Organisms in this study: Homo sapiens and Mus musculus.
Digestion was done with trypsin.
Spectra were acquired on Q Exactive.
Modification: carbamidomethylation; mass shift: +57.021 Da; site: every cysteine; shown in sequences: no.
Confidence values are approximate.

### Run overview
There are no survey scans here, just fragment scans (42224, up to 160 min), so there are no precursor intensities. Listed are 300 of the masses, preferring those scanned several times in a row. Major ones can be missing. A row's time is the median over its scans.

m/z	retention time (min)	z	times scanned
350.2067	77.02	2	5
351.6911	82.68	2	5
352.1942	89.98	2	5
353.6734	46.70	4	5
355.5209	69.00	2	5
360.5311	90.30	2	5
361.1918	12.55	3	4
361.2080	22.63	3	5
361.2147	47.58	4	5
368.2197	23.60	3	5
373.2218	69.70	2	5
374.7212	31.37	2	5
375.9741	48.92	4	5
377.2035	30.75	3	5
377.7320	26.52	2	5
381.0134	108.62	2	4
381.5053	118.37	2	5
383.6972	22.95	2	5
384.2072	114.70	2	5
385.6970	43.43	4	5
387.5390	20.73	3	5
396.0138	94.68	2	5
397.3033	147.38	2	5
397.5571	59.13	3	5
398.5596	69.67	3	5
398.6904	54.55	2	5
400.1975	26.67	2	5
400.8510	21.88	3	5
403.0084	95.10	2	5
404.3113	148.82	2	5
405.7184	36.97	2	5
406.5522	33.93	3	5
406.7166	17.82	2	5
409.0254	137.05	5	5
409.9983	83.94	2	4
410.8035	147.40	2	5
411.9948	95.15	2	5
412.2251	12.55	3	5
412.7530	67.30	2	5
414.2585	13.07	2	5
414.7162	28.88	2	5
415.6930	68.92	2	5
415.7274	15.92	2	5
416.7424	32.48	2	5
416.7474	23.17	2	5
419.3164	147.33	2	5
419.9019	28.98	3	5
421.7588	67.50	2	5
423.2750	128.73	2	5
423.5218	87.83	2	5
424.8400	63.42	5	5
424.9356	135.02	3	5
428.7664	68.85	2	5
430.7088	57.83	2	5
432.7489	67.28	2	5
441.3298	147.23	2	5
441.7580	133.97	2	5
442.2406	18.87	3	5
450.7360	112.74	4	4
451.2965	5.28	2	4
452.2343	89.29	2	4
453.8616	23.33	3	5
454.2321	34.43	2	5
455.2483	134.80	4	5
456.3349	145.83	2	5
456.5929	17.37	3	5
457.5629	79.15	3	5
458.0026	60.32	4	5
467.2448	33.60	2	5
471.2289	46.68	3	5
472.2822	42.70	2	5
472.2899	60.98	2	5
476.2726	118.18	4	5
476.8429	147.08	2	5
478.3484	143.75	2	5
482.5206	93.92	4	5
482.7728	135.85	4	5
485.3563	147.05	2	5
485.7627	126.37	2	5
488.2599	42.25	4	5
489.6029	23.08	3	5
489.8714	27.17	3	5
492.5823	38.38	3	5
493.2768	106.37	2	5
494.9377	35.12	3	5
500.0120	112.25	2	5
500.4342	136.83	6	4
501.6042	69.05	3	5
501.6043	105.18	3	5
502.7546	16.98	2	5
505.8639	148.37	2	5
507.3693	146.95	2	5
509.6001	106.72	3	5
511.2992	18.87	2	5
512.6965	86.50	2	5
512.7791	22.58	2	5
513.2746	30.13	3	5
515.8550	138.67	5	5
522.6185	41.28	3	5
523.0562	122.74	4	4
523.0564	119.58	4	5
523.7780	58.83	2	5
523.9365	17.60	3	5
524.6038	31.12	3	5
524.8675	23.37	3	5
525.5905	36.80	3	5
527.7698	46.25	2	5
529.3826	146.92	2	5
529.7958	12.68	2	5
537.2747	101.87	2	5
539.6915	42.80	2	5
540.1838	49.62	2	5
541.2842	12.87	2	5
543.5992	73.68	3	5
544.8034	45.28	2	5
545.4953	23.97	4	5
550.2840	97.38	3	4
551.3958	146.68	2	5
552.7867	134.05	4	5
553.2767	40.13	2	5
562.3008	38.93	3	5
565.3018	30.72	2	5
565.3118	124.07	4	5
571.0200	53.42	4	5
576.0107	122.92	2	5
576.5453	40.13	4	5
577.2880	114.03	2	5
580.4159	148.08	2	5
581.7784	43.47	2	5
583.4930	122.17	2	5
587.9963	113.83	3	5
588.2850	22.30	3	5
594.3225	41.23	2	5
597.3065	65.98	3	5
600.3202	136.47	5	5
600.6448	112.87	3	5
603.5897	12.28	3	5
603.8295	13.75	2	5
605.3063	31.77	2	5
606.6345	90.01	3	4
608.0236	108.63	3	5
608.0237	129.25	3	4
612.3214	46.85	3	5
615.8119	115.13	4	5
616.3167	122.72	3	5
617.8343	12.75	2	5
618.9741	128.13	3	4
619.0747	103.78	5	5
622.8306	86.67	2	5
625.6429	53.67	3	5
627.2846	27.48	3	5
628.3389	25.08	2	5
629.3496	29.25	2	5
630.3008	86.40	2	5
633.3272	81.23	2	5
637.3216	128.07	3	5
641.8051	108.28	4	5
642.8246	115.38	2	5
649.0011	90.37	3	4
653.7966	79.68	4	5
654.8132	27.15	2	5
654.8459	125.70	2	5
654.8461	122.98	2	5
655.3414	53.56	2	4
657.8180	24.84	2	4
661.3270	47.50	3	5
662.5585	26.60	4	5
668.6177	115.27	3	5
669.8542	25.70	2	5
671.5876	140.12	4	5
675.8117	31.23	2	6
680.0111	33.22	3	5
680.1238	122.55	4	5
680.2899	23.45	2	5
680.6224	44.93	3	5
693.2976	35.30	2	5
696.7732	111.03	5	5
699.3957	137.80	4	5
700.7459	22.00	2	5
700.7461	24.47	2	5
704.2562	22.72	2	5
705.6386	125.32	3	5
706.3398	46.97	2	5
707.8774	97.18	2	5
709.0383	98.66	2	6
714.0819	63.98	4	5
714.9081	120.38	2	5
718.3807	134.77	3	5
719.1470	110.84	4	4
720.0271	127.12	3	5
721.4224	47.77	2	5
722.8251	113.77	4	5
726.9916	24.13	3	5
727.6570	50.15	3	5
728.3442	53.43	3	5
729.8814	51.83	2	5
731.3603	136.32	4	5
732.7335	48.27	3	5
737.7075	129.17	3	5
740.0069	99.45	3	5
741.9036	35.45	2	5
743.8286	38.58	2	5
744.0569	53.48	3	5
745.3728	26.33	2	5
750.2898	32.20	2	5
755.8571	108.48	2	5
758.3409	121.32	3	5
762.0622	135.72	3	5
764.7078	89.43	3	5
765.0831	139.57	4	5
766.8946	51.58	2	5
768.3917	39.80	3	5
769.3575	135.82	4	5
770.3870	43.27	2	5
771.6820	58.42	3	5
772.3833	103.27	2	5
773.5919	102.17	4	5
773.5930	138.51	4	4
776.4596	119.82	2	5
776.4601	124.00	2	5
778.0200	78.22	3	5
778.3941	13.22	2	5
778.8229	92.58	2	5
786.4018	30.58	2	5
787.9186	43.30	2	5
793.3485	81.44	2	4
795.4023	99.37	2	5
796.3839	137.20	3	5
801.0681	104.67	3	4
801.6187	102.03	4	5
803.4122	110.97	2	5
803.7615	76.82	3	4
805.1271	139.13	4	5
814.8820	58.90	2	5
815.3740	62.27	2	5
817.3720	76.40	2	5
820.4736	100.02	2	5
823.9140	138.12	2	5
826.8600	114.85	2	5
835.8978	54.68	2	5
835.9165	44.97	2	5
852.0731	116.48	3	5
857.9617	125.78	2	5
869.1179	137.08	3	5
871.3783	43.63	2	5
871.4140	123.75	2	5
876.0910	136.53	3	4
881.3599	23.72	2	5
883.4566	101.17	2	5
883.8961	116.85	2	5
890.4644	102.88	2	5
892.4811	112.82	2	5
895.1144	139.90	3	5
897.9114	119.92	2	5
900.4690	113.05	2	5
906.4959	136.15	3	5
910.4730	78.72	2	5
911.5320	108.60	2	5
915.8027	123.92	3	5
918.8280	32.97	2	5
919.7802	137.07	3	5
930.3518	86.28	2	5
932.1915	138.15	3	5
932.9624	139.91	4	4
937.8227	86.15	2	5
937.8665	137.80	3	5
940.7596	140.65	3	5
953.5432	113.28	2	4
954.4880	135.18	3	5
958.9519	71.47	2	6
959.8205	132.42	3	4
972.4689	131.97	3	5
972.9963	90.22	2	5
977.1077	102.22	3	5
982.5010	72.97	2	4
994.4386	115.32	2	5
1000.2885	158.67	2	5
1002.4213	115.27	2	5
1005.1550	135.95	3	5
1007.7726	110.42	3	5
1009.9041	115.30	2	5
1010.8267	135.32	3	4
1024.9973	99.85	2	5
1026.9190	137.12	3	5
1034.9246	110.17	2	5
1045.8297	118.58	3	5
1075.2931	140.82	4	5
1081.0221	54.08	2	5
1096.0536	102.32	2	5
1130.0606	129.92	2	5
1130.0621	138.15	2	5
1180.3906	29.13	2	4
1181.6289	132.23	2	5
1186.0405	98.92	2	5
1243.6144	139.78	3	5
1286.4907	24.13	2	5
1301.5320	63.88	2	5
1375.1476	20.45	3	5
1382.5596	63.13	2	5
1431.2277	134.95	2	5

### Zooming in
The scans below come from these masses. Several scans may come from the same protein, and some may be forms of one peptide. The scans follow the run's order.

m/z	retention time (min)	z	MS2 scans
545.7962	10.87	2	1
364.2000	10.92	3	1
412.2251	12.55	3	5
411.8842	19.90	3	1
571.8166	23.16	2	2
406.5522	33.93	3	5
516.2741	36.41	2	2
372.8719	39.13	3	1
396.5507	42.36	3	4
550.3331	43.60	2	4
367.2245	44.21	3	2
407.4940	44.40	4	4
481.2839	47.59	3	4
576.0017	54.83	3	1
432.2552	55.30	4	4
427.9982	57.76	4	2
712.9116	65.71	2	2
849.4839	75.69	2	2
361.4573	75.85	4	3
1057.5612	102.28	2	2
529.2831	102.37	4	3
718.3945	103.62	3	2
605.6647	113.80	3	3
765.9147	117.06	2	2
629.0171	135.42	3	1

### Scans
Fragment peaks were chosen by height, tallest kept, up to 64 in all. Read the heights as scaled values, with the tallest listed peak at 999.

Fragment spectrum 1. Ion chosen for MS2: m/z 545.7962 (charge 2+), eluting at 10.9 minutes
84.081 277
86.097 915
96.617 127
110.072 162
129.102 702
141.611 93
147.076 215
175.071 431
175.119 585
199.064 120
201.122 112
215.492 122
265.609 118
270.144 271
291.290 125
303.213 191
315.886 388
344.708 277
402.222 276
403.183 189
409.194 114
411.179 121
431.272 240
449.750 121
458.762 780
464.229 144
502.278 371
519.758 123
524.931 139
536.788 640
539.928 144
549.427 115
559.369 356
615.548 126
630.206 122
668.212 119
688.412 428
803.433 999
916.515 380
Suggested sequence: SSLDEKQKR
Confidence: firm
Source protein: Arginine and glutamate-rich protein 1 (ARGLU1, Q9NWB6)
Marked peaks: 84.081 is imm. K-NH3; 86.097 is imm. L/I; 147.076 is a2+; 175.071 is b2+; 175.119 is y1+; 201.122 is internal SL; 270.144 is b3-H2O+; 303.213 is y2+; 344.708 is y5++; 402.222 is y6++; 403.183 is b4+; 431.272 is y3+; 458.762 is y7++; 502.278 is y8++; 536.788 is precursor-H2O++; 559.369 is y4+; 688.412 is y5+; 803.433 is y6+; 916.515 is y7+

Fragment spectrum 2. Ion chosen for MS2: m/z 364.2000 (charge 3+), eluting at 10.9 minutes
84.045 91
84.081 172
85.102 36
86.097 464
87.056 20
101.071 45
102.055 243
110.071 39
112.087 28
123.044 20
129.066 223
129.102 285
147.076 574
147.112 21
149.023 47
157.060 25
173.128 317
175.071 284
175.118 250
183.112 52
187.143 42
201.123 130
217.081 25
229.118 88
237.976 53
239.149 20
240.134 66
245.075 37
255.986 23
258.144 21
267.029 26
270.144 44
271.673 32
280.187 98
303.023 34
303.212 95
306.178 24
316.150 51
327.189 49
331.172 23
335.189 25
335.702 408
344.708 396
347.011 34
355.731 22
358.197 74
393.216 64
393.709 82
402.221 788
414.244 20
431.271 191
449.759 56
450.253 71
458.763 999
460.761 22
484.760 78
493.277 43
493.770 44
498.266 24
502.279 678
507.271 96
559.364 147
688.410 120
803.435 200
Same neutral mass as scan 1, at another charge and at about the same time. Shared peaks include that scan's y3+, y4+, y5+, y5++, y6+, y6++, y7++ and y8++.
Suggested sequence: SSLDEKQKR
Confidence: firm
Source protein: Arginine and glutamate-rich protein 1 (ARGLU1, Q9NWB6)
Marked peaks: 84.045 is imm. E-H2O; 84.081 is imm. K-NH3; 86.097 is imm. L/I; 101.071 is imm. Q; 102.055 is imm. E; 112.087 is imm. R-NH3; 147.076 is a2+; 157.060 is b2-H2O+; 173.128 is internal SL-CO; 175.071 is b2+; 175.118 is y1+; 183.112 is internal SL-H2O; 201.123 is internal SL; 217.081 is internal DE-CO; 229.118 is internal LD; 240.134 is internal EK-H2O; 245.075 is internal DE; 258.144 is internal EK; 270.144 is b3-H2O+; 271.673 is y4-NH3++; 280.187 is y4++; 303.212 is y2+; 306.178 is y7+++; 316.150 is internal SLD; 335.189 is y8+++; 335.702 is y5-H2O++; 344.708 is y5++; 358.197 is precursor-H2O+++; 393.216 is y6-H2O++; 393.709 is y6-NH3++; 402.221 is y6++; 414.244 is y3-NH3+; 431.271 is y3+; 449.759 is y7-H2O++; 450.253 is y7-NH3++; 458.763 is y7++; 493.277 is y8-H2O++; 493.770 is y8-NH3++; 502.279 is y8++; 559.364 is y4+; 688.410 is y5+; 803.435 is y6+

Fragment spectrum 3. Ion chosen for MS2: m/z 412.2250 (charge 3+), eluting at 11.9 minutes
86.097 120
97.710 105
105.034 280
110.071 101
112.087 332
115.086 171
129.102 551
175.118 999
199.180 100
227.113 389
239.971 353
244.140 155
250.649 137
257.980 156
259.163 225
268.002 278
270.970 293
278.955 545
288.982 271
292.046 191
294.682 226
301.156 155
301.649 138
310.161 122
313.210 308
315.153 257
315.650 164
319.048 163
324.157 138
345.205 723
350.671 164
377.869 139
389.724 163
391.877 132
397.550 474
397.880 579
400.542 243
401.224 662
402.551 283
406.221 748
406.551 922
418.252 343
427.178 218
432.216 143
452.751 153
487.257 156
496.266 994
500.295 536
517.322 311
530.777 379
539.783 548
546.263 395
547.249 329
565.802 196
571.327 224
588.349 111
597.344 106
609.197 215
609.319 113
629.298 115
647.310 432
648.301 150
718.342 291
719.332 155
Suggested sequence: SRSTNTAVSRR
Confidence: firm
Source protein: Arginine and glutamate-rich protein 1 (ARGLU1, Q9NWB6)
Marked peaks: 112.087 is imm. R-NH3; 175.118 is y1+; 227.113 is b2-NH3+; 244.140 is b2+; 250.649 is y4-NH3++; 259.163 is y4++; 294.682 is y5++; 313.210 is y2-H2O+; 315.153 is b6-H2O++; 324.157 is b6++; 345.205 is y6++; 350.671 is b7-H2O++; 401.224 is y3-NH3+; 406.221 is precursor-H2O+++; 406.551 is precursor-NH3+++; 418.252 is y3+; 432.216 is b4+; 452.751 is y8++; 487.257 is y9-H2O++; 496.266 is y9++; 500.295 is y4-NH3+; 517.322 is y4+; 530.777 is b10++; 546.263 is b5+; 565.802 is y10-NH3++; 571.327 is y5-NH3+; 629.298 is b6-H2O+; 647.310 is b6+; 718.342 is b7+

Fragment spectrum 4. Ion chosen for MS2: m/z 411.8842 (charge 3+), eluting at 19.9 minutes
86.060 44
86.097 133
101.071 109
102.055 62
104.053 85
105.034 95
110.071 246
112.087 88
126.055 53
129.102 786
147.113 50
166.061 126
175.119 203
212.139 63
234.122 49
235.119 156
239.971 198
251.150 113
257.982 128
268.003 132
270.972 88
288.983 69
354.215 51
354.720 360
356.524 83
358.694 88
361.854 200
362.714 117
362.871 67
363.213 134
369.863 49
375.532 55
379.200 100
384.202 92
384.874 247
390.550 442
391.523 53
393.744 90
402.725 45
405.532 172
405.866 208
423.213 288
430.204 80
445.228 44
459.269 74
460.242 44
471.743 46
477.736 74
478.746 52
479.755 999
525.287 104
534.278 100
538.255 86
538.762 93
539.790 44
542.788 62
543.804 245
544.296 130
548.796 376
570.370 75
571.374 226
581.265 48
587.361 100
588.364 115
Suggested sequence: M(ox)KLEQERQR
Confidence: firm
Source protein: Arginine and glutamate-rich protein 1 (ARGLU1, Q9NWB6)
Marked peaks: 86.097 is imm. L/I; 101.071 is imm. Q; 102.055 is imm. E; 104.053 is imm. M; 112.087 is imm. R-NH3; 175.119 is y1+; 212.139 is b2-CH4SO+; 358.694 is y5++; 362.871 is y8+++; 390.550 is precursor-CH4SO+++; 423.213 is y6++; 479.755 is y7++; 543.804 is y8++

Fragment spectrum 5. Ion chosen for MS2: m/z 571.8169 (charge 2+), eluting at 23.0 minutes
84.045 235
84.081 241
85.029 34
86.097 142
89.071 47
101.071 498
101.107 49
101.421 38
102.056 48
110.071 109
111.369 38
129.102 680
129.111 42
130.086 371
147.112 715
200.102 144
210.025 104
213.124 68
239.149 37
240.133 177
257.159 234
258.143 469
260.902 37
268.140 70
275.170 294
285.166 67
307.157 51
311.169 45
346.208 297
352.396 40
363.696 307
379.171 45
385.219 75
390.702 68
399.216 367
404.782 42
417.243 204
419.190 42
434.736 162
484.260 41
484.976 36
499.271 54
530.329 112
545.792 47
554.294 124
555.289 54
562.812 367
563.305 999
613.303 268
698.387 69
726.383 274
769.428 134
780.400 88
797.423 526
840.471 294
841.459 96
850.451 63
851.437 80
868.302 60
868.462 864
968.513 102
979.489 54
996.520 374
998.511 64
Suggested sequence: QRQAELAAQK
Confidence: firm
Source protein: Arginine and glutamate-rich protein 1 (ARGLU1, Q9NWB6)
Marked peaks: 84.045 is imm. E-H2O; 84.081 is imm. K-NH3; 86.097 is imm. L/I; 101.071 is a1+; 101.107 is imm. K; 102.056 is imm. E; 129.102 is y1-H2O+; 130.086 is y1-NH3+; 147.112 is y1+; 200.102 is internal QA; 257.159 is y2-H2O+; 258.143 is y2-NH3+; 268.140 is b2-NH3+; 275.170 is y2+; 285.166 is b2+; 307.157 is b5++; 346.208 is y3+; 363.696 is b6++; 390.702 is b7-NH3++; 399.216 is b7++; 417.243 is y4+; 434.736 is b8++; 484.260 is b4+; 499.271 is y9-NH3++; 530.329 is y5+; 562.812 is precursor-H2O++; 563.305 is precursor-NH3++; 613.303 is b5+; 698.387 is a6+; 726.383 is b6+; 769.428 is a7+; 780.400 is b7-NH3+; 797.423 is b7+; 840.471 is a8+; 850.451 is b8-H2O+; 851.437 is b8-NH3+; 868.462 is b8+; 979.489 is b9-NH3+; 996.520 is b9+

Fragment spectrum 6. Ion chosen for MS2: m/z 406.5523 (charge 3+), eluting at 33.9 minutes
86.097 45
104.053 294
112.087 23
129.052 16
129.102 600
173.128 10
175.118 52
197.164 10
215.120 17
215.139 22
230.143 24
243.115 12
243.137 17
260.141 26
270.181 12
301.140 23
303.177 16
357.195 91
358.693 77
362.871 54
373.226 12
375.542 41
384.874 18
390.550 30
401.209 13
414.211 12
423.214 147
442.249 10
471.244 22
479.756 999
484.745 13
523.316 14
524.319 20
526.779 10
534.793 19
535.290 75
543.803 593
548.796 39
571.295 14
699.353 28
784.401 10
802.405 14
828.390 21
Against scan 4, this peptide measures about 16.00 Da lighter. Shared peaks include that scan's y1+, y5++, y6++, y7++, y8++ and y8+++.
Suggested sequence: MKLEQERQR
Confidence: firm
Source protein: Arginine and glutamate-rich protein 1 (ARGLU1, Q9NWB6)
Marked peaks: 86.097 is imm. L/I; 104.053 is imm. M; 112.087 is imm. R-NH3; 175.118 is y1+; 230.143 is y3++; 243.115 is b2-NH3+; 260.141 is b2+; 303.177 is y2+; 358.693 is y5++; 362.871 is y8+++; 373.226 is b3+; 414.211 is y6-H2O++; 423.214 is y6++; 442.249 is y3-NH3+; 471.244 is y7-NH3++; 479.756 is y7++; 534.793 is y8-H2O++; 535.290 is y8-NH3++; 543.803 is y8++; 571.295 is y4-NH3+; 699.353 is y5-NH3+; 828.390 is y6-NH3+

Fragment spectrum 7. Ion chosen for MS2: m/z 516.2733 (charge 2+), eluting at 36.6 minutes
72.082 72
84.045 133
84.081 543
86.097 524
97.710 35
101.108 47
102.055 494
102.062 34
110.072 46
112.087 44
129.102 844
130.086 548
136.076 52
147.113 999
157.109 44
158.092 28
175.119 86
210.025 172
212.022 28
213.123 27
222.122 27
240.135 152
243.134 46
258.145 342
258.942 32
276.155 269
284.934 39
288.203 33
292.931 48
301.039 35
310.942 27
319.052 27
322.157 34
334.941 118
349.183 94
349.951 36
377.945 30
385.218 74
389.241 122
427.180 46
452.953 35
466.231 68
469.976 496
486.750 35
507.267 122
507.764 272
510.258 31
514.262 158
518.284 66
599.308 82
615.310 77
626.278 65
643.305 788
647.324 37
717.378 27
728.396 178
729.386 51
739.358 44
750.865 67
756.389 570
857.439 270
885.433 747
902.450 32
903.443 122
Suggested sequence: RVEEELEK
Confidence: firm
Source protein: Arginine and glutamate-rich protein 1 (ARGLU1, Q9NWB6)
Marked peaks: 72.082 is imm. V; 84.045 is imm. E-H2O; 84.081 is imm. K-NH3; 86.097 is imm. L/I; 101.108 is imm. K; 102.055 is imm. E; 112.087 is imm. R-NH3; 129.102 is y1-H2O+; 130.086 is y1-NH3+; 147.113 is y1+; 243.134 is internal EL; 258.145 is y2-H2O+; 276.155 is y2+; 322.157 is b5++; 385.218 is b3+; 389.241 is y3+; 507.267 is precursor-H2O++; 507.764 is precursor-NH3++; 514.262 is b4+; 518.284 is y4+; 615.310 is a5+; 626.278 is b5-NH3+; 643.305 is b5+; 647.324 is y5+; 728.396 is a6+; 739.358 is b6-NH3+; 756.389 is b6+; 857.439 is a7+; 885.433 is b7+

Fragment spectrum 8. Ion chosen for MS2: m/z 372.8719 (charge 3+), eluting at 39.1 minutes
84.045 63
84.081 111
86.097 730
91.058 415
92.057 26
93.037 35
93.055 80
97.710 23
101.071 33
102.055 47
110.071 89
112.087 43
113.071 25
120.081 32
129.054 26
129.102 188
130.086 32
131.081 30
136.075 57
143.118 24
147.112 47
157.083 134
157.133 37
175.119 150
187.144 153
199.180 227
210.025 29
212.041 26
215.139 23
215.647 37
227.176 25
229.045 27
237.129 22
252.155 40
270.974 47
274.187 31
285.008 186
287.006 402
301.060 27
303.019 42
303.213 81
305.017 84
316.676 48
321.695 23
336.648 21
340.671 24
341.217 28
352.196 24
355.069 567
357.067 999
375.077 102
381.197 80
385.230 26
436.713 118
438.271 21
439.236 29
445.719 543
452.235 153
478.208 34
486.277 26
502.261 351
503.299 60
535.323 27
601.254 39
Suggested sequence: LIEEETARR
Confidence: firm
Source protein: Arginine and glutamate-rich protein 1 (ARGLU1, Q9NWB6)
Marked peaks: 84.045 is imm. E-H2O; 86.097 is imm. L/I; 102.055 is imm. E; 112.087 is imm. R-NH3; 175.119 is y1+; 199.180 is a2+; 227.176 is b2+; 252.155 is y4++; 316.676 is y5++; 381.197 is y6++; 385.230 is y3-NH3+; 436.713 is y7-H2O++; 445.719 is y7++; 486.277 is y4-NH3+; 502.261 is y8++; 503.299 is y4+

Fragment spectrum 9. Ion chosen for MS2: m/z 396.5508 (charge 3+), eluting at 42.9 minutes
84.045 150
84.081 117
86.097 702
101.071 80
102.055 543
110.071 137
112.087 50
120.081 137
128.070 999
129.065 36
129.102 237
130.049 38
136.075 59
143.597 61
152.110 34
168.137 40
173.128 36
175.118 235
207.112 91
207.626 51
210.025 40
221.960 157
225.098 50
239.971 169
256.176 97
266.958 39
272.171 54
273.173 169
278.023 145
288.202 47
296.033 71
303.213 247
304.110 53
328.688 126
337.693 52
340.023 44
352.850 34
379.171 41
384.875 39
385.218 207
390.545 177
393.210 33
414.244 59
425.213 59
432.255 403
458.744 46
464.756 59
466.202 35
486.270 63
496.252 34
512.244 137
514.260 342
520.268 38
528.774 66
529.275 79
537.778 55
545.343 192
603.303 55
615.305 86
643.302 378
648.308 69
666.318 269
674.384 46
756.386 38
Compared with scan 7, the neutral mass is about 156.10 Da heavier. The peaks in common include that scan's b3+, b4+, b5+ and b6+. Moved by the same mass: scan 7's y1+ to 303.213 (y2+ here), y2+ to 432.255 (y3+ here), y3+ to 545.343 (y4+ here), y4+ to 674.384 (y5+ here).
Suggested sequence: RVEEELEKR
Confidence: firm
Source protein: Arginine and glutamate-rich protein 1 (ARGLU1, Q9NWB6)
Marked peaks: 84.045 is imm. E-H2O; 84.081 is imm. K-NH3; 86.097 is imm. L/I; 102.055 is imm. E; 112.087 is imm. R-NH3; 120.081 is b2-NH3++; 143.597 is y2-NH3++; 152.110 is y2++; 175.118 is y1+; 207.626 is y3-H2O++; 256.176 is b2+; 273.173 is y4++; 303.213 is y2+; 328.688 is y5-H2O++; 337.693 is y5++; 385.218 is b3+; 390.545 is precursor-H2O+++; 393.210 is y6-H2O++; 414.244 is y3-H2O+; 432.255 is y3+; 496.252 is b4-H2O+; 514.260 is b4+; 545.343 is y4+; 615.305 is a5+; 643.302 is b5+; 674.384 is y5+; 756.386 is b6+

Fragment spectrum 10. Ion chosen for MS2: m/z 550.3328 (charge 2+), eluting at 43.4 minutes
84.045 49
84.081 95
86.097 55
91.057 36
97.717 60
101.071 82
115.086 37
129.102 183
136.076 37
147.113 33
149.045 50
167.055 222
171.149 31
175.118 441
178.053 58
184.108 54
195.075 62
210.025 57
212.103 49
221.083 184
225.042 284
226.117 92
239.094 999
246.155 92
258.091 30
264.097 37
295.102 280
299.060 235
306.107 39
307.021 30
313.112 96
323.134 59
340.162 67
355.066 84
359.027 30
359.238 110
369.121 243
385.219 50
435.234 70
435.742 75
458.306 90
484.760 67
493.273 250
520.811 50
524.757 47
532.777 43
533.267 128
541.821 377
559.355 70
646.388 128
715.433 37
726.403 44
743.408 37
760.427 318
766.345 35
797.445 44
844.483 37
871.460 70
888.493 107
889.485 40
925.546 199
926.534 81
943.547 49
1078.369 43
Suggested sequence: RVEELVAKR
Confidence: firm
Source protein: Arginine and glutamate-rich protein 1 (ARGLU1, Q9NWB6)
Marked peaks: 84.045 is imm. E-H2O; 84.081 is imm. K-NH3; 86.097 is imm. L/I; 175.118 is y1+; 385.219 is b3+; 541.821 is precursor-NH3++; 715.433 is y6+; 726.403 is b6+; 797.445 is b7+; 844.483 is y7+; 925.546 is b8+; 926.534 is y8-NH3+; 943.547 is y8+

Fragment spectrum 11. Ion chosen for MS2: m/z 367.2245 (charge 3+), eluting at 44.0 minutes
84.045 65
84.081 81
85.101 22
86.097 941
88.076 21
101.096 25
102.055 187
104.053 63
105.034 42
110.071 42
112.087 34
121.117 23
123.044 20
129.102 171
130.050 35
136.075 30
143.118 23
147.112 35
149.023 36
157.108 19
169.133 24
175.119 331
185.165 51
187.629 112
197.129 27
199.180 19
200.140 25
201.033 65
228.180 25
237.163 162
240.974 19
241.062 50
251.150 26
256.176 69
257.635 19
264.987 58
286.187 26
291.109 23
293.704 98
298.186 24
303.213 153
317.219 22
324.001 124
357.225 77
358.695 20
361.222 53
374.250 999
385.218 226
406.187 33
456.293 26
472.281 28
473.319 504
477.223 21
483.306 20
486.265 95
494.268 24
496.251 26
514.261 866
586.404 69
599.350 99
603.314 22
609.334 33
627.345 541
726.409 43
The same neutral mass as scan 10, at another charge. The peaks in common include that scan's b3+, b6+ and y1+.
Suggested sequence: RVEELVAKR
Confidence: firm
Source protein: Arginine and glutamate-rich protein 1 (ARGLU1, Q9NWB6)
Marked peaks: 84.045 is imm. E-H2O; 84.081 is imm. K-NH3; 86.097 is imm. L/I; 102.055 is imm. E; 112.087 is imm. R-NH3; 157.108 is y1-H2O+; 175.119 is y1+; 187.629 is y3++; 200.140 is internal AK; 228.180 is a2+; 237.163 is y4++; 256.176 is b2+; 257.635 is b4++; 286.187 is y2-NH3+; 293.704 is y5++; 303.213 is y2+; 357.225 is a3+; 361.222 is precursor-H2O+++; 374.250 is y3+; 385.218 is b3+; 456.293 is y4-NH3+; 472.281 is y8++; 473.319 is y4+; 486.265 is a4+; 496.251 is b4-H2O+; 514.261 is b4+; 586.404 is y5+; 599.350 is a5+; 609.334 is b5-H2O+; 627.345 is b5+; 726.409 is b6+

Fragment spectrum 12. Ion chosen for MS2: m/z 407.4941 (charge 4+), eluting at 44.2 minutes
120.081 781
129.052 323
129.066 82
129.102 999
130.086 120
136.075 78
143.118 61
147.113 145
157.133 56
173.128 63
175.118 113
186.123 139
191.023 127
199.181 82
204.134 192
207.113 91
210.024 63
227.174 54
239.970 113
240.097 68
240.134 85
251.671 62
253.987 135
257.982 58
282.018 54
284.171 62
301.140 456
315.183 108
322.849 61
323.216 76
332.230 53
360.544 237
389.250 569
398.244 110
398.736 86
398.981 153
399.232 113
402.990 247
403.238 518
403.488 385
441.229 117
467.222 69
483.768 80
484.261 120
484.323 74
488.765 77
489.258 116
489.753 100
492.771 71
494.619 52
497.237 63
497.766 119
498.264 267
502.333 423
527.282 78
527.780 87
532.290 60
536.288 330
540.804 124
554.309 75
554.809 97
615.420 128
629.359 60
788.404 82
Suggested sequence: QQKEEQKIILGKGK
Confidence: good
Source protein: Arginine and glutamate-rich protein 1 (ARGLU1, Q9NWB6)
Marked peaks: 129.102 is y1-H2O+; 130.086 is y1-NH3+; 147.113 is y1+; 186.123 is y2-H2O+; 204.134 is y2+; 240.097 is b2-NH3+; 251.671 is y5++; 332.230 is y3+; 389.250 is y4+; 402.990 is precursor-H2O++++; 403.238 is precursor-NH3++++; 403.488 is precursor-NH3++++ 13C; 441.229 is b7-H2O++; 497.237 is b4-NH3+; 497.766 is b8-H2O++; 498.264 is b8-NH3++; 502.333 is y5+; 554.309 is b9-H2O++; 554.809 is b9-H2O++ 13C; 615.420 is y6+

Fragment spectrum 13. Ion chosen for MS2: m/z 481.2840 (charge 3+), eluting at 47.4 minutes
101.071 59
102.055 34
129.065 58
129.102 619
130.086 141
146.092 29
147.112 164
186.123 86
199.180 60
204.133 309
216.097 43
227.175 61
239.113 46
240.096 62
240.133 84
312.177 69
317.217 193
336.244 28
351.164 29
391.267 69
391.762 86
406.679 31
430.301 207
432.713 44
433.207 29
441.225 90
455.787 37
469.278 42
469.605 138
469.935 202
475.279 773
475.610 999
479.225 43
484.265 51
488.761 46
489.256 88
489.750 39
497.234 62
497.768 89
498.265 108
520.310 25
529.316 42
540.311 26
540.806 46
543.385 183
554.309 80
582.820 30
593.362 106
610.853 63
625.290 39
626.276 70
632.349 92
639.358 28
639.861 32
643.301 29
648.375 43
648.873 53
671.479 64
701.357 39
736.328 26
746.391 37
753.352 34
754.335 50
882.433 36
Relative to scan 12, this peptide measures about 185.12 Da lighter. Shared peaks include that scan's y1+ and y2+. Moved by the same mass: scan 12's y5+ to 317.217 (y3+ here), y6+ to 430.301 (y4+ here).
Suggested sequence: QQKEEQKIILGK
Confidence: firm
Source protein: Arginine and glutamate-rich protein 1 (ARGLU1, Q9NWB6)
Marked peaks: 101.071 is a1+; 102.055 is imm. E; 129.102 is y1-H2O+; 130.086 is y1-NH3+; 147.112 is y1+; 186.123 is y2-H2O+; 199.180 is internal II-CO; 204.133 is y2+; 227.175 is internal II; 239.113 is b2-H2O+; 240.096 is b2-NH3+; 317.217 is y3+; 336.244 is y6++; 391.762 is y7-NH3++; 430.301 is y4+; 441.225 is b7-H2O++; 455.787 is y8-H2O++; 475.279 is precursor-H2O+++; 475.610 is precursor-NH3+++; 497.234 is b4-NH3+; 497.768 is b8-H2O++; 498.265 is b8-H2O++ 13C; 520.310 is y9-H2O++; 529.316 is y9++; 543.385 is y5+; 554.309 is b9-H2O++; 593.362 is y10++; 610.853 is b10-H2O++; 625.290 is b5-H2O+; 626.276 is b5-NH3+; 639.358 is b11-H2O++; 639.861 is b11-H2O++ 13C; 643.301 is b5+; 648.873 is y11-NH3++; 671.479 is y6+; 753.352 is b6-H2O+; 754.335 is b6-NH3+; 882.433 is b7-NH3+

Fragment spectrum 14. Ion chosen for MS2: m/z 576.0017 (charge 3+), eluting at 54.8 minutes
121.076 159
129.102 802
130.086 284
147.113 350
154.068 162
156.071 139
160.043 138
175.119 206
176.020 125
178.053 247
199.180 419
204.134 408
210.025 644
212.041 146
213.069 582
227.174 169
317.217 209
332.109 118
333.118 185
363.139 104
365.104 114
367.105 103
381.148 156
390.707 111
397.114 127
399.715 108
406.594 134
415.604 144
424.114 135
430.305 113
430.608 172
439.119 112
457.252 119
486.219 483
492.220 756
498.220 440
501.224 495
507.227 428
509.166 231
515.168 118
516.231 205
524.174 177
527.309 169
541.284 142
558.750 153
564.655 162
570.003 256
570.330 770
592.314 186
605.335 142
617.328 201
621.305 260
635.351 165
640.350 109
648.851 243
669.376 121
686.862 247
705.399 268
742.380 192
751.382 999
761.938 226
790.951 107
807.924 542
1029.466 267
Relative to scan 13, this peptide measures about 284.15 Da heavier. Recurring here: that scan's y1+, y2+, y3+ and y4+.
Suggested sequence: QRQQKEEQKIILGK
Confidence: firm
Source protein: Arginine and glutamate-rich protein 1 (ARGLU1, Q9NWB6)
Marked peaks: 129.102 is y1-H2O+; 130.086 is y1-NH3+; 147.113 is y1+; 204.134 is y2+; 317.217 is y3+; 390.707 is b6-H2O++; 399.715 is b6++; 430.305 is y4+; 541.284 is b4+; 570.003 is precursor-H2O+++; 570.330 is precursor-NH3+++; 592.314 is b9++; 640.350 is b10-NH3++; 648.851 is b10++; 669.376 is b5+; 705.399 is b11++; 761.938 is b12++; 790.951 is y13-NH3++

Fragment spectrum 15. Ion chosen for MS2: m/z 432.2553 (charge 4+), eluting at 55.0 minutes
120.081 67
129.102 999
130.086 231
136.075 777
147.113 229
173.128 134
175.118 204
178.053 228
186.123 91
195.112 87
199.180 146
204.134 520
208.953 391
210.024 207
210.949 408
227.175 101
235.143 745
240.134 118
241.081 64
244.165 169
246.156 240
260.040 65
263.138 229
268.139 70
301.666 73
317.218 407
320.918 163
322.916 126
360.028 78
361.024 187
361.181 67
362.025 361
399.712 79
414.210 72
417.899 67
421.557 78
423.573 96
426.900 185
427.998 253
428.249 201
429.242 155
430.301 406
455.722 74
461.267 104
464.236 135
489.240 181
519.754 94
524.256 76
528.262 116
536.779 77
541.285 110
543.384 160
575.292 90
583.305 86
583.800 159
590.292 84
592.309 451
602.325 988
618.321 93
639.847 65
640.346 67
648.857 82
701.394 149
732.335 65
The same neutral mass as scan 14, in a different charge state and at about the same time. The peaks in common include scan 14's b4+, b6++, b9++, b10++, y1+, y2+, y3+ and y4+.
Suggested sequence: QRQQKEEQKIILGK
Confidence: firm
Source protein: Arginine and glutamate-rich protein 1 (ARGLU1, Q9NWB6)
Marked peaks: 129.102 is y1-H2O+; 130.086 is y1-NH3+; 147.113 is y1+; 186.123 is y2-H2O+; 204.134 is y2+; 268.139 is b2-NH3+; 317.218 is y3+; 399.712 is b6++; 427.998 is precursor-NH3++++; 428.249 is precursor-NH3++++ 13C; 430.301 is y4+; 455.722 is b7-NH3++; 464.236 is b7++; 519.754 is b8-NH3++; 524.256 is b4-NH3+; 528.262 is b8++; 541.285 is b4+; 543.384 is y5+; 583.305 is b9-H2O++; 583.800 is b9-NH3++; 592.309 is b9++; 639.847 is b10-H2O++; 640.346 is b10-NH3++; 648.857 is b10++

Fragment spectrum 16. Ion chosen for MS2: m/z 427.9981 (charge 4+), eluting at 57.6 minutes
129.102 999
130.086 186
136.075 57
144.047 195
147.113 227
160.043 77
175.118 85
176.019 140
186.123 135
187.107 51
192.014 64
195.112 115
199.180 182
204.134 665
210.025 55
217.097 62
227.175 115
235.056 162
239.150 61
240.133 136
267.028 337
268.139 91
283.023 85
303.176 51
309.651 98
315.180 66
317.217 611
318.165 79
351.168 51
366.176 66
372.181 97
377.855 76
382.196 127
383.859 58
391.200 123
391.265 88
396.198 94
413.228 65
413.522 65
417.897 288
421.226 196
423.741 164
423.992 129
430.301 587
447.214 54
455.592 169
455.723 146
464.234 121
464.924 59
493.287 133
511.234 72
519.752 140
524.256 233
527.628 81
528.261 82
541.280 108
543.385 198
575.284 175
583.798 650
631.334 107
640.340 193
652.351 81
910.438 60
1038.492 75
Compared with scan 14, the neutral mass is about 17.02 Da lighter. Recurring here: scan 14's y1+, y2+, y3+ and y4+. Moved by the same mass, divided by the ion's charge: scan 14's b4+ to 524.256, b5+ to 652.351, b6++ to 391.200, b9++ to 583.798, b10++ to 640.340.
Suggested sequence: (pyro)-QRQQKEEQKIILGK
Confidence: firm
Source protein: Arginine and glutamate-rich protein 1 (ARGLU1, Q9NWB6)
Marked peaks: 129.102 is y1-H2O+; 130.086 is y1-NH3+; 147.113 is y1+; 186.123 is y2-H2O+; 187.107 is y2-NH3+; 199.180 is internal II-CO; 204.134 is y2+; 227.175 is internal II; 268.139 is b2+; 317.217 is y3+; 318.165 is b5-NH3++; 382.196 is b6-H2O++; 391.200 is b6++; 396.198 is b3+; 413.228 is internal RQQ; 423.741 is precursor-NH3++++; 423.992 is precursor-NH3++++ 13C; 430.301 is y4+; 455.723 is b7++; 464.924 is b11+++; 511.234 is b8-NH3++; 519.752 is b8++; 524.256 is b4+; 543.385 is y5+; 575.284 is b9-NH3++; 583.798 is b9++; 631.334 is b10-H2O++; 640.340 is b10++; 652.351 is b5+; 910.438 is b7+; 1038.492 is b8+

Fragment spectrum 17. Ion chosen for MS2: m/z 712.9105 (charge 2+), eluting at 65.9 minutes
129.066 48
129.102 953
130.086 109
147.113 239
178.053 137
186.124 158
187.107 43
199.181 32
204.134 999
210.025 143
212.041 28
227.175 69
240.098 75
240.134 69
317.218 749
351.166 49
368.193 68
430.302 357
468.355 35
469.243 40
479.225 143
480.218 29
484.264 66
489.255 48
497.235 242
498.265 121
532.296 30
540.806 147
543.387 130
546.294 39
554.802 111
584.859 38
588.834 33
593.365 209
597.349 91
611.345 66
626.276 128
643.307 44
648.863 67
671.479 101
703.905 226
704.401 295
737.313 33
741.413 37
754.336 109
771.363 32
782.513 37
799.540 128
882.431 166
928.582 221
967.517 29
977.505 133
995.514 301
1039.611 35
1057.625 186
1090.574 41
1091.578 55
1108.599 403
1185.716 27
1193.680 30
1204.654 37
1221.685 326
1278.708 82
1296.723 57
Relative to scan 13, this peptide measures about 17.02 Da lighter. Shared peaks include scan 13's y1+, y2+, y3+, y4+, y5+, y6+ and y10++. Moved by the same mass: scan 13's b5+ to 626.276.
Suggested sequence: (pyro)-QQKEEQKIILGK
Confidence: firm
Source protein: Arginine and glutamate-rich protein 1 (ARGLU1, Q9NWB6)
Marked peaks: 129.102 is y1-H2O+; 130.086 is y1-NH3+; 147.113 is y1+; 186.124 is y2-H2O+; 187.107 is y2-NH3+; 199.181 is internal II-CO; 204.134 is y2+; 227.175 is internal II; 240.098 is b2+; 317.218 is y3+; 351.166 is b3-NH3+; 368.193 is b3+; 430.302 is y4+; 468.355 is internal KIIL; 469.243 is a4+; 479.225 is b4-H2O+; 489.255 is b8-H2O++; 497.235 is b4+; 498.265 is b8++; 543.387 is y5+; 546.294 is b9-NH3++; 554.802 is b9++; 593.365 is y10++; 611.345 is b10++; 626.276 is b5+; 671.479 is y6+; 703.905 is precursor-H2O++; 704.401 is precursor-NH3++; 737.313 is b6-NH3+; 754.336 is b6+; 782.513 is y7-NH3+; 799.540 is y7+; 882.431 is b7+; 928.582 is y8+; 967.517 is a8+; 977.505 is b8-H2O+; 995.514 is b8+; 1039.611 is y9-H2O+; 1057.625 is y9+; 1091.578 is b9-NH3+; 1108.599 is b9+; 1185.716 is y10+; 1193.680 is a10+; 1204.654 is b10-NH3+; 1221.685 is b10+; 1278.708 is b11+

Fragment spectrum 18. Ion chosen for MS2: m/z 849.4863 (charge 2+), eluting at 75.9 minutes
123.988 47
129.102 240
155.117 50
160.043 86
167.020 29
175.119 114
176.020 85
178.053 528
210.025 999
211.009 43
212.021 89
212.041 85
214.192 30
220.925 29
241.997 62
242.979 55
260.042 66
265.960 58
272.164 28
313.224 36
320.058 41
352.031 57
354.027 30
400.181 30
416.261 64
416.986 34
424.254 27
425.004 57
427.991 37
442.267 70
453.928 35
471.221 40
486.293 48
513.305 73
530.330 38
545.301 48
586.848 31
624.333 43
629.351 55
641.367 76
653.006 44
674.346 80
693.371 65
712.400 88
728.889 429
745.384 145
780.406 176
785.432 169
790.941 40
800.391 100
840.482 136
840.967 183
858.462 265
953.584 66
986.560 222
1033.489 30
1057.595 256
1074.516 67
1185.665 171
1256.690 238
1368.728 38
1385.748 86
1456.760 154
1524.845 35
Suggested sequence: KIAEAQAKLAEEQLR
Confidence: good
Source protein: Arginine and glutamate-rich protein 1 (ARGLU1, Q9NWB6)
Marked peaks: 175.119 is y1+; 214.192 is a2+; 313.224 is b3+; 400.181 is internal AEAQ; 416.261 is y3+; 424.254 is b4-H2O+; 442.267 is b4+; 513.305 is b5+; 545.301 is y4+; 624.333 is b6-NH3+; 641.367 is b6+; 674.346 is y5+; 693.371 is y12++; 712.400 is b7+; 728.889 is y13++; 745.384 is y6+; 785.432 is y14++; 840.482 is b8+; 840.967 is precursor-NH3++; 858.462 is y7+; 953.584 is b9+; 986.560 is y8+; 1057.595 is y9+; 1185.665 is y10+; 1256.690 is y11+; 1368.728 is y12-NH3+; 1385.748 is y12+; 1456.760 is y13+

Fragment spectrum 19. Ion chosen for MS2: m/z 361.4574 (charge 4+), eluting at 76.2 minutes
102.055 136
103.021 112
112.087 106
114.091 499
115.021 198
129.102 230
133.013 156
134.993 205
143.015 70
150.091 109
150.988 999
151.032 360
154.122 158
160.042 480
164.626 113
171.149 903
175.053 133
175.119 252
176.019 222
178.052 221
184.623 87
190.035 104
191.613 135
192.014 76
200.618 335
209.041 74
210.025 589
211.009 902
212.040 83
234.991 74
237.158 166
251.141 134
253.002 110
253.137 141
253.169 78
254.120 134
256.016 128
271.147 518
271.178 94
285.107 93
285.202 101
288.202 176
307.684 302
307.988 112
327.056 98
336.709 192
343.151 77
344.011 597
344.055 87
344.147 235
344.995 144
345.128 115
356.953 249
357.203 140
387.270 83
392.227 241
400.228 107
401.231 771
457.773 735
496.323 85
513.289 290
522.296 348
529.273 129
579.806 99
Suggested sequence: RKDEIEREVLR
Confidence: firm
Source protein: Arginine and glutamate-rich protein 1 (ARGLU1, Q9NWB6)
Marked peaks: 102.055 is imm. E; 112.087 is imm. R-NH3; 175.119 is y1+; 191.613 is b3-H2O++; 200.618 is b3++; 271.178 is y2-NH3+; 285.202 is b2+; 288.202 is y2+; 336.709 is y5++; 356.953 is precursor-H2O++++; 357.203 is precursor-NH3++++; 387.270 is y3+; 392.227 is y6-H2O++; 400.228 is b3+; 401.231 is y6++; 457.773 is y7++; 513.289 is y8-H2O++; 522.296 is y8++; 529.273 is b4+; 579.806 is y9++

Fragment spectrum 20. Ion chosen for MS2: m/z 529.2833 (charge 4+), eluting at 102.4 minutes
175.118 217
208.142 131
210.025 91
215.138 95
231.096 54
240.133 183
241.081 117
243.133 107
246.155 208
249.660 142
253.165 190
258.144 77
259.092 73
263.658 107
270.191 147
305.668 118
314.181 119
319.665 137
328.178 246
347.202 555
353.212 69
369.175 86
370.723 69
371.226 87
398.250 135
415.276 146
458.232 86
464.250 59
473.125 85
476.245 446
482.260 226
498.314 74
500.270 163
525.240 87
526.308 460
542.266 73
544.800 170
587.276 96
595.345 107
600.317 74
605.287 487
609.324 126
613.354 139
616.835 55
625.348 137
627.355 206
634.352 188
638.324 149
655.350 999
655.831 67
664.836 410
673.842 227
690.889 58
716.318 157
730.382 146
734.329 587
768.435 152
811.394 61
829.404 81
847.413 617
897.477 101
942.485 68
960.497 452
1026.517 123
Suggested sequence: IRQQEIEEKLIEEETAR
Confidence: firm
Source protein: Arginine and glutamate-rich protein 1 (ARGLU1, Q9NWB6)
Marked peaks: 175.118 is y1+; 215.138 is internal EI-CO; 231.096 is internal ET; 240.133 is internal EK-H2O; 241.081 is internal EE-H2O; 243.133 is internal EI; 246.155 is y2+; 253.165 is b2-NH3+; 258.144 is internal EK; 259.092 is internal EE; 263.658 is b4++; 270.191 is b2+; 319.665 is b5-NH3++; 328.178 is b5++; 347.202 is y3+; 371.226 is internal EKL; 398.250 is b3+; 458.232 is y4-H2O+; 476.245 is y4+; 498.314 is a4+; 500.270 is internal IEEK; 526.308 is b4+; 542.266 is internal RQQE; 544.800 is y9++; 587.276 is y5-H2O+; 600.317 is y10-H2O++; 605.287 is y5+; 609.324 is y10++; 625.348 is b10-H2O++; 627.355 is a5+; 634.352 is b10++; 638.324 is b5-NH3+; 655.350 is b5+; 664.836 is y11-H2O++; 673.842 is y11++; 690.889 is b11++; 716.318 is y6-H2O+; 730.382 is y12++; 734.329 is y6+; 768.435 is b6+; 829.404 is y7-H2O+; 847.413 is y7+; 897.477 is b7+; 942.485 is y8-H2O+; 960.497 is y8+; 1026.517 is b8+

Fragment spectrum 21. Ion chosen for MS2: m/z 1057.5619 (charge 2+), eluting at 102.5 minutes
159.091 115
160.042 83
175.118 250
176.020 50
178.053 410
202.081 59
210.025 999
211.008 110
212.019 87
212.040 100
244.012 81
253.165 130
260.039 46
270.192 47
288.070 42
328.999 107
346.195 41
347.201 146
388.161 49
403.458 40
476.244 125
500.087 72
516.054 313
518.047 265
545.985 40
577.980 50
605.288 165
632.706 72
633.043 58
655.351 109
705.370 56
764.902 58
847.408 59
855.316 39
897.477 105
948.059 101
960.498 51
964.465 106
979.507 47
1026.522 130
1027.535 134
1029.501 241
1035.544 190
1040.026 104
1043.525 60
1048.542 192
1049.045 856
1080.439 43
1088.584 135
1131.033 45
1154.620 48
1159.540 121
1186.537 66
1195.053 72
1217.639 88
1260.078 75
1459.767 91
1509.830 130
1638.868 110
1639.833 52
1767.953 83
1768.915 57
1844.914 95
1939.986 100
Same neutral mass as scan 20, at another charge and at about the same time. Shared peaks include that scan's b7+, b8+, y1+, y3+, y4+, y5+, y7+ and y8+.
Suggested sequence: IRQQEIEEKLIEEETAR
Confidence: firm
Source protein: Arginine and glutamate-rich protein 1 (ARGLU1, Q9NWB6)
Marked peaks: 175.118 is y1+; 253.165 is b2-NH3+; 270.192 is b2+; 347.201 is y3+; 476.244 is y4+; 605.288 is y5+; 655.351 is b5+; 847.408 is y7+; 897.477 is b7+; 960.498 is y8+; 1026.522 is b8+; 1048.542 is precursor-H2O++; 1049.045 is precursor-NH3++; 1088.584 is y9+; 1154.620 is b9+; 1217.639 is y10+; 1459.767 is y12+; 1509.830 is b12+; 1638.868 is b13+; 1844.914 is y15+; 1939.986 is b16+

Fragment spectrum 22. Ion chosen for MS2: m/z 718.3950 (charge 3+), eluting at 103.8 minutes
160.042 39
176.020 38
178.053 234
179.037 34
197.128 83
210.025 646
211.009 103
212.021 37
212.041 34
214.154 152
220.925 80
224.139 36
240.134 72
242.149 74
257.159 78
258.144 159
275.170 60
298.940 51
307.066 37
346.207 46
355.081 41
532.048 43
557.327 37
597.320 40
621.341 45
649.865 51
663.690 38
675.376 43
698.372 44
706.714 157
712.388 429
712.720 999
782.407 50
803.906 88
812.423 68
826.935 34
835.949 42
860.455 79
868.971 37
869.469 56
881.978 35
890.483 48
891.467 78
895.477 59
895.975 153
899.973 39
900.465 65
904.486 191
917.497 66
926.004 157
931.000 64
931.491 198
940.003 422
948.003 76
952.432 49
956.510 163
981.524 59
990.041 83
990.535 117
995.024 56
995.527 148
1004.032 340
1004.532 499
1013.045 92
Compared with scan 5, the neutral mass is about 1010.54 Da heavier. The peaks in common include scan 5's y2+ and y3+. Shifted by that mass, divided by the ion's charge: scan 5's b5++ to 812.423 (b13++ here), b6++ to 868.971 (b14++ here), b7++ to 904.486 (b15++ here), b8++ to 940.003 (b16++ here).
Suggested sequence: QLLEELERQRQAELAAQK
Confidence: firm
Source protein: Arginine and glutamate-rich protein 1 (ARGLU1, Q9NWB6)
Marked peaks: 214.154 is a2+; 224.139 is b2-H2O+; 242.149 is b2+; 257.159 is y2-H2O+; 258.144 is y2-NH3+; 275.170 is y2+; 346.207 is y3+; 649.865 is y11++; 712.388 is b11++; 712.720 is precursor-NH3+++; 803.906 is b13-NH3++; 812.423 is b13++; 826.935 is y14-NH3++; 860.455 is b14-NH3++; 868.971 is b14++; 869.469 is b14++ 13C; 891.467 is y15-NH3++; 895.477 is b15-H2O++; 895.975 is b15-NH3++; 899.973 is y15++; 904.486 is b15++; 931.000 is b16-H2O++; 931.491 is b16-NH3++; 940.003 is b16++; 948.003 is y16-NH3++; 956.510 is y16++; 995.024 is b17-H2O++; 995.527 is b17-NH3++; 1004.032 is b17++; 1004.532 is y17-NH3++; 1013.045 is y17++

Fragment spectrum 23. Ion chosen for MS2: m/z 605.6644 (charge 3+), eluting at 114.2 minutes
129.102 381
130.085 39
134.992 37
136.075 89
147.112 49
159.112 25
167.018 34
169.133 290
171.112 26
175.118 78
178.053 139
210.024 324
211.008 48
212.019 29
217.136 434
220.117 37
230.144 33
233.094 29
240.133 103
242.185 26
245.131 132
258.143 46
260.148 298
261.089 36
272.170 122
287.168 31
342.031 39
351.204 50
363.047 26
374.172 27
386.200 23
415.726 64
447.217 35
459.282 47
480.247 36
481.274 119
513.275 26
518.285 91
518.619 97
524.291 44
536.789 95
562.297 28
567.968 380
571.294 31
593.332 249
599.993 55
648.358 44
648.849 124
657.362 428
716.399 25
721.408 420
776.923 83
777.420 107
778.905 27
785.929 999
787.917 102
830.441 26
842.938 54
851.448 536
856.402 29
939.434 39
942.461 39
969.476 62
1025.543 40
Suggested sequence: IMEKQLLEELERQR
Confidence: firm
Source protein: Arginine and glutamate-rich protein 1 (ARGLU1, Q9NWB6)
Marked peaks: 175.118 is y1+; 217.136 is a2+; 230.144 is y3++; 233.094 is internal ME-CO; 240.133 is internal EK-H2O; 245.131 is b2+; 258.143 is internal EK; 261.089 is internal ME; 351.204 is y5++; 374.172 is b3+; 386.200 is internal EKQ; 415.726 is y6++; 459.282 is y3+; 480.247 is y7++; 481.274 is y11+++; 524.291 is y12+++; 536.789 is y8++; 567.968 is y13+++; 571.294 is y4-NH3+; 593.332 is y9++; 648.358 is y10-H2O++; 648.849 is y10-NH3++; 657.362 is y10++; 721.408 is y11++; 776.923 is y12-H2O++; 777.420 is y12-NH3++; 785.929 is y12++; 830.441 is y6+; 842.938 is y13-NH3++; 851.448 is y13++; 942.461 is y7-NH3+

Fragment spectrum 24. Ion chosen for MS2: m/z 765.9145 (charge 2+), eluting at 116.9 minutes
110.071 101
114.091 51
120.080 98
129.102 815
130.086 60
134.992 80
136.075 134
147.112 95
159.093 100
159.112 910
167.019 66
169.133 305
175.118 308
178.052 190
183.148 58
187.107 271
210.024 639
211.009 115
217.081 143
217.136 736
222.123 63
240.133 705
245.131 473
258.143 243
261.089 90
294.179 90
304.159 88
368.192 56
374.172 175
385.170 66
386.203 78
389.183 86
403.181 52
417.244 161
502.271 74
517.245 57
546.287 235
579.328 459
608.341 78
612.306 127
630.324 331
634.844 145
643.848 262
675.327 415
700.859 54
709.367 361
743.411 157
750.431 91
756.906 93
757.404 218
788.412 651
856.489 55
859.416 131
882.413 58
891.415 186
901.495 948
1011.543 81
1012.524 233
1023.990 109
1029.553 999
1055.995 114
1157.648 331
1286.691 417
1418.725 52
Against scan 23, this peptide measures about 284.16 Da lighter. The peaks in common include scan 23's b2+, b3+ and y1+. Moved by the same mass, divided by the ion's charge: scan 23's y6+ to 546.287 (y4+ here), y11++ to 579.328 (y9++ here), y12++ to 643.848 (y10++ here), y13++ to 709.367 (y11++ here).
Suggested sequence: IMEKQLLEELER
Confidence: firm
Source protein: Arginine and glutamate-rich protein 1 (ARGLU1, Q9NWB6)
Marked peaks: 175.118 is y1+; 217.136 is a2+; 240.133 is internal EK-H2O; 245.131 is b2+; 258.143 is internal EK; 261.089 is internal ME; 304.159 is y2+; 368.192 is internal EKQ-H2O; 374.172 is b3+; 386.203 is internal EKQ; 389.183 is internal MEK; 417.244 is y3+; 502.271 is b4+; 517.245 is internal MEKQ; 546.287 is y4+; 579.328 is y9++; 630.324 is b5+; 634.844 is y10-H2O++; 643.848 is y10++; 675.327 is y5+; 700.859 is y11-NH3++; 709.367 is y11++; 743.411 is b6+; 756.906 is precursor-H2O++; 757.404 is precursor-NH3++; 788.412 is y6+; 856.489 is b7+; 901.495 is y7+; 1011.543 is y8-H2O+; 1012.524 is y8-NH3+; 1029.553 is y8+; 1157.648 is y9+; 1286.691 is y10+

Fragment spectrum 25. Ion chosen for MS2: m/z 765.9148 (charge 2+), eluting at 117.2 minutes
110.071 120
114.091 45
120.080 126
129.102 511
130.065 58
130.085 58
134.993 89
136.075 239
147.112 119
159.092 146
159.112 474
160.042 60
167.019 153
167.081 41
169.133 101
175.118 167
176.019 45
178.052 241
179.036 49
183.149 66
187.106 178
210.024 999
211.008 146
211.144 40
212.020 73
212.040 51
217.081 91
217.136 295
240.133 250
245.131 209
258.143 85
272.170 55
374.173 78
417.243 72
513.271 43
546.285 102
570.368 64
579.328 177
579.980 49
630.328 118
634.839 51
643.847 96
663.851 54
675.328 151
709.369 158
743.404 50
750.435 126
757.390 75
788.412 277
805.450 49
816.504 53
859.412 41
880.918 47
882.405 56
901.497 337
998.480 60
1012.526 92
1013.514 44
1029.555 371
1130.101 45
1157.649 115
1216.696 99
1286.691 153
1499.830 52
Same precursor as scan 24 and at about the same time. The peaks in common include that scan's y6+, y7+, y8+, y9+, y9++, y10+, y10++ and y11++.
Suggested sequence: IMEKQLLEELER
Confidence: firm
Source protein: Arginine and glutamate-rich protein 1 (ARGLU1, Q9NWB6)
Marked peaks: 175.118 is y1+; 217.136 is a2+; 245.131 is b2+; 374.173 is b3+; 417.243 is y3+; 546.285 is y4+; 579.328 is y9++; 630.328 is b5+; 634.839 is y10-H2O++; 643.847 is y10++; 675.328 is y5+; 709.369 is y11++; 743.404 is b6+; 788.412 is y6+; 901.497 is y7+; 1012.526 is y8-NH3+; 1029.555 is y8+; 1157.649 is y9+; 1286.691 is y10+

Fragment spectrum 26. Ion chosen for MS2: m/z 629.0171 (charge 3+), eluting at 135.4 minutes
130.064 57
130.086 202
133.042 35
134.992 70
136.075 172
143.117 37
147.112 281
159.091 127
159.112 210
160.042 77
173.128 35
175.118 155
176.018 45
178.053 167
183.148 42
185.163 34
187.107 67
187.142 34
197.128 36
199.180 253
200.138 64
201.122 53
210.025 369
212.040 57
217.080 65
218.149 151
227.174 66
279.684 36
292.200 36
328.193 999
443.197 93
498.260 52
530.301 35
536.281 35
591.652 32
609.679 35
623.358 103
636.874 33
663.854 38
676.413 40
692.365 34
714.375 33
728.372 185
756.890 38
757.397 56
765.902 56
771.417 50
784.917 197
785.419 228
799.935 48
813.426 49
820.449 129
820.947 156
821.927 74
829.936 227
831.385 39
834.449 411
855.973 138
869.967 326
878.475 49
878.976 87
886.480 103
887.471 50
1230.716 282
Compared with scan 8, this peptide measures about 768.44 Da heavier. Recurring here: scan 8's b2+. Moved by the same mass, divided by the ion's charge: scan 8's y7++ to 829.936 (y14++ here), y8++ to 886.480 (y15++ here).
Suggested sequence: LIEEETARRVEELVAK
Confidence: good
Source protein: Arginine and glutamate-rich protein 1 (ARGLU1, Q9NWB6)
Marked peaks: 130.086 is y1-NH3+; 147.112 is y1+; 159.112 is y3++; 199.180 is a2+; 200.138 is y2-H2O+; 201.122 is y2-NH3+; 218.149 is y2+; 227.174 is b2+; 663.854 is b11++; 728.372 is b12++; 784.917 is b13++; 785.419 is b13++ 13C; 829.936 is y14++; 834.449 is b14++; 869.967 is b15++; 886.480 is y15++

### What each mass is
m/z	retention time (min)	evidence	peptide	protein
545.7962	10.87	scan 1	SSLDEKQKR	ARGLU1
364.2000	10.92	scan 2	SSLDEKQKR	ARGLU1
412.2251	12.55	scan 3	SRSTNTAVSRR	ARGLU1
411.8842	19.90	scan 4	M(ox)KLEQERQR	ARGLU1
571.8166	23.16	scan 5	QRQAELAAQK	ARGLU1
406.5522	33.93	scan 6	MKLEQERQR	ARGLU1
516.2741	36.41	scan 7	RVEEELEK	ARGLU1
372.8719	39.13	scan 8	LIEEETARR	ARGLU1
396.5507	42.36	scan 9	RVEEELEKR	ARGLU1
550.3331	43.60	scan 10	RVEELVAKR	ARGLU1
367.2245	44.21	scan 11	RVEELVAKR	ARGLU1
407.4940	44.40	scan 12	QQKEEQKIILGKGK	ARGLU1
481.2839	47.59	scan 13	QQKEEQKIILGK	ARGLU1
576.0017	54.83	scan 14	QRQQKEEQKIILGK	ARGLU1
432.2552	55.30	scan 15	QRQQKEEQKIILGK	ARGLU1
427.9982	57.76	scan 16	(pyro)-QRQQKEEQKIILGK	ARGLU1
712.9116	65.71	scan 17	(pyro)-QQKEEQKIILGK	ARGLU1
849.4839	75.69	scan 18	KIAEAQAKLAEEQLR	ARGLU1
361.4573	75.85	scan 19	RKDEIEREVLR	ARGLU1
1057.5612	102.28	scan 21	IRQQEIEEKLIEEETAR	ARGLU1
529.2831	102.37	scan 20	IRQQEIEEKLIEEETAR	ARGLU1
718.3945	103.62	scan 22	QLLEELERQRQAELAAQK	ARGLU1
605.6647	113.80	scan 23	IMEKQLLEELERQR	ARGLU1
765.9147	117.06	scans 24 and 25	IMEKQLLEELER	ARGLU1
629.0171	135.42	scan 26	LIEEETARRVEELVAK	ARGLU1

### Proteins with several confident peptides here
- Scans 1, 2, 3, 4, 5, 6, 7, 8, 9, 10, 11, 12, 13, 14, 15, 16, 17, 18, 19, 20, 21, 22, 23, 24, 25 and 26: 18 peptides of Arginine and glutamate-rich protein 1 (ARGLU1, Q9NWB6). These scans cover residues 58-68, 93-101, 116-159, 167-188, 211-225 and 238-260 of its 273 residues.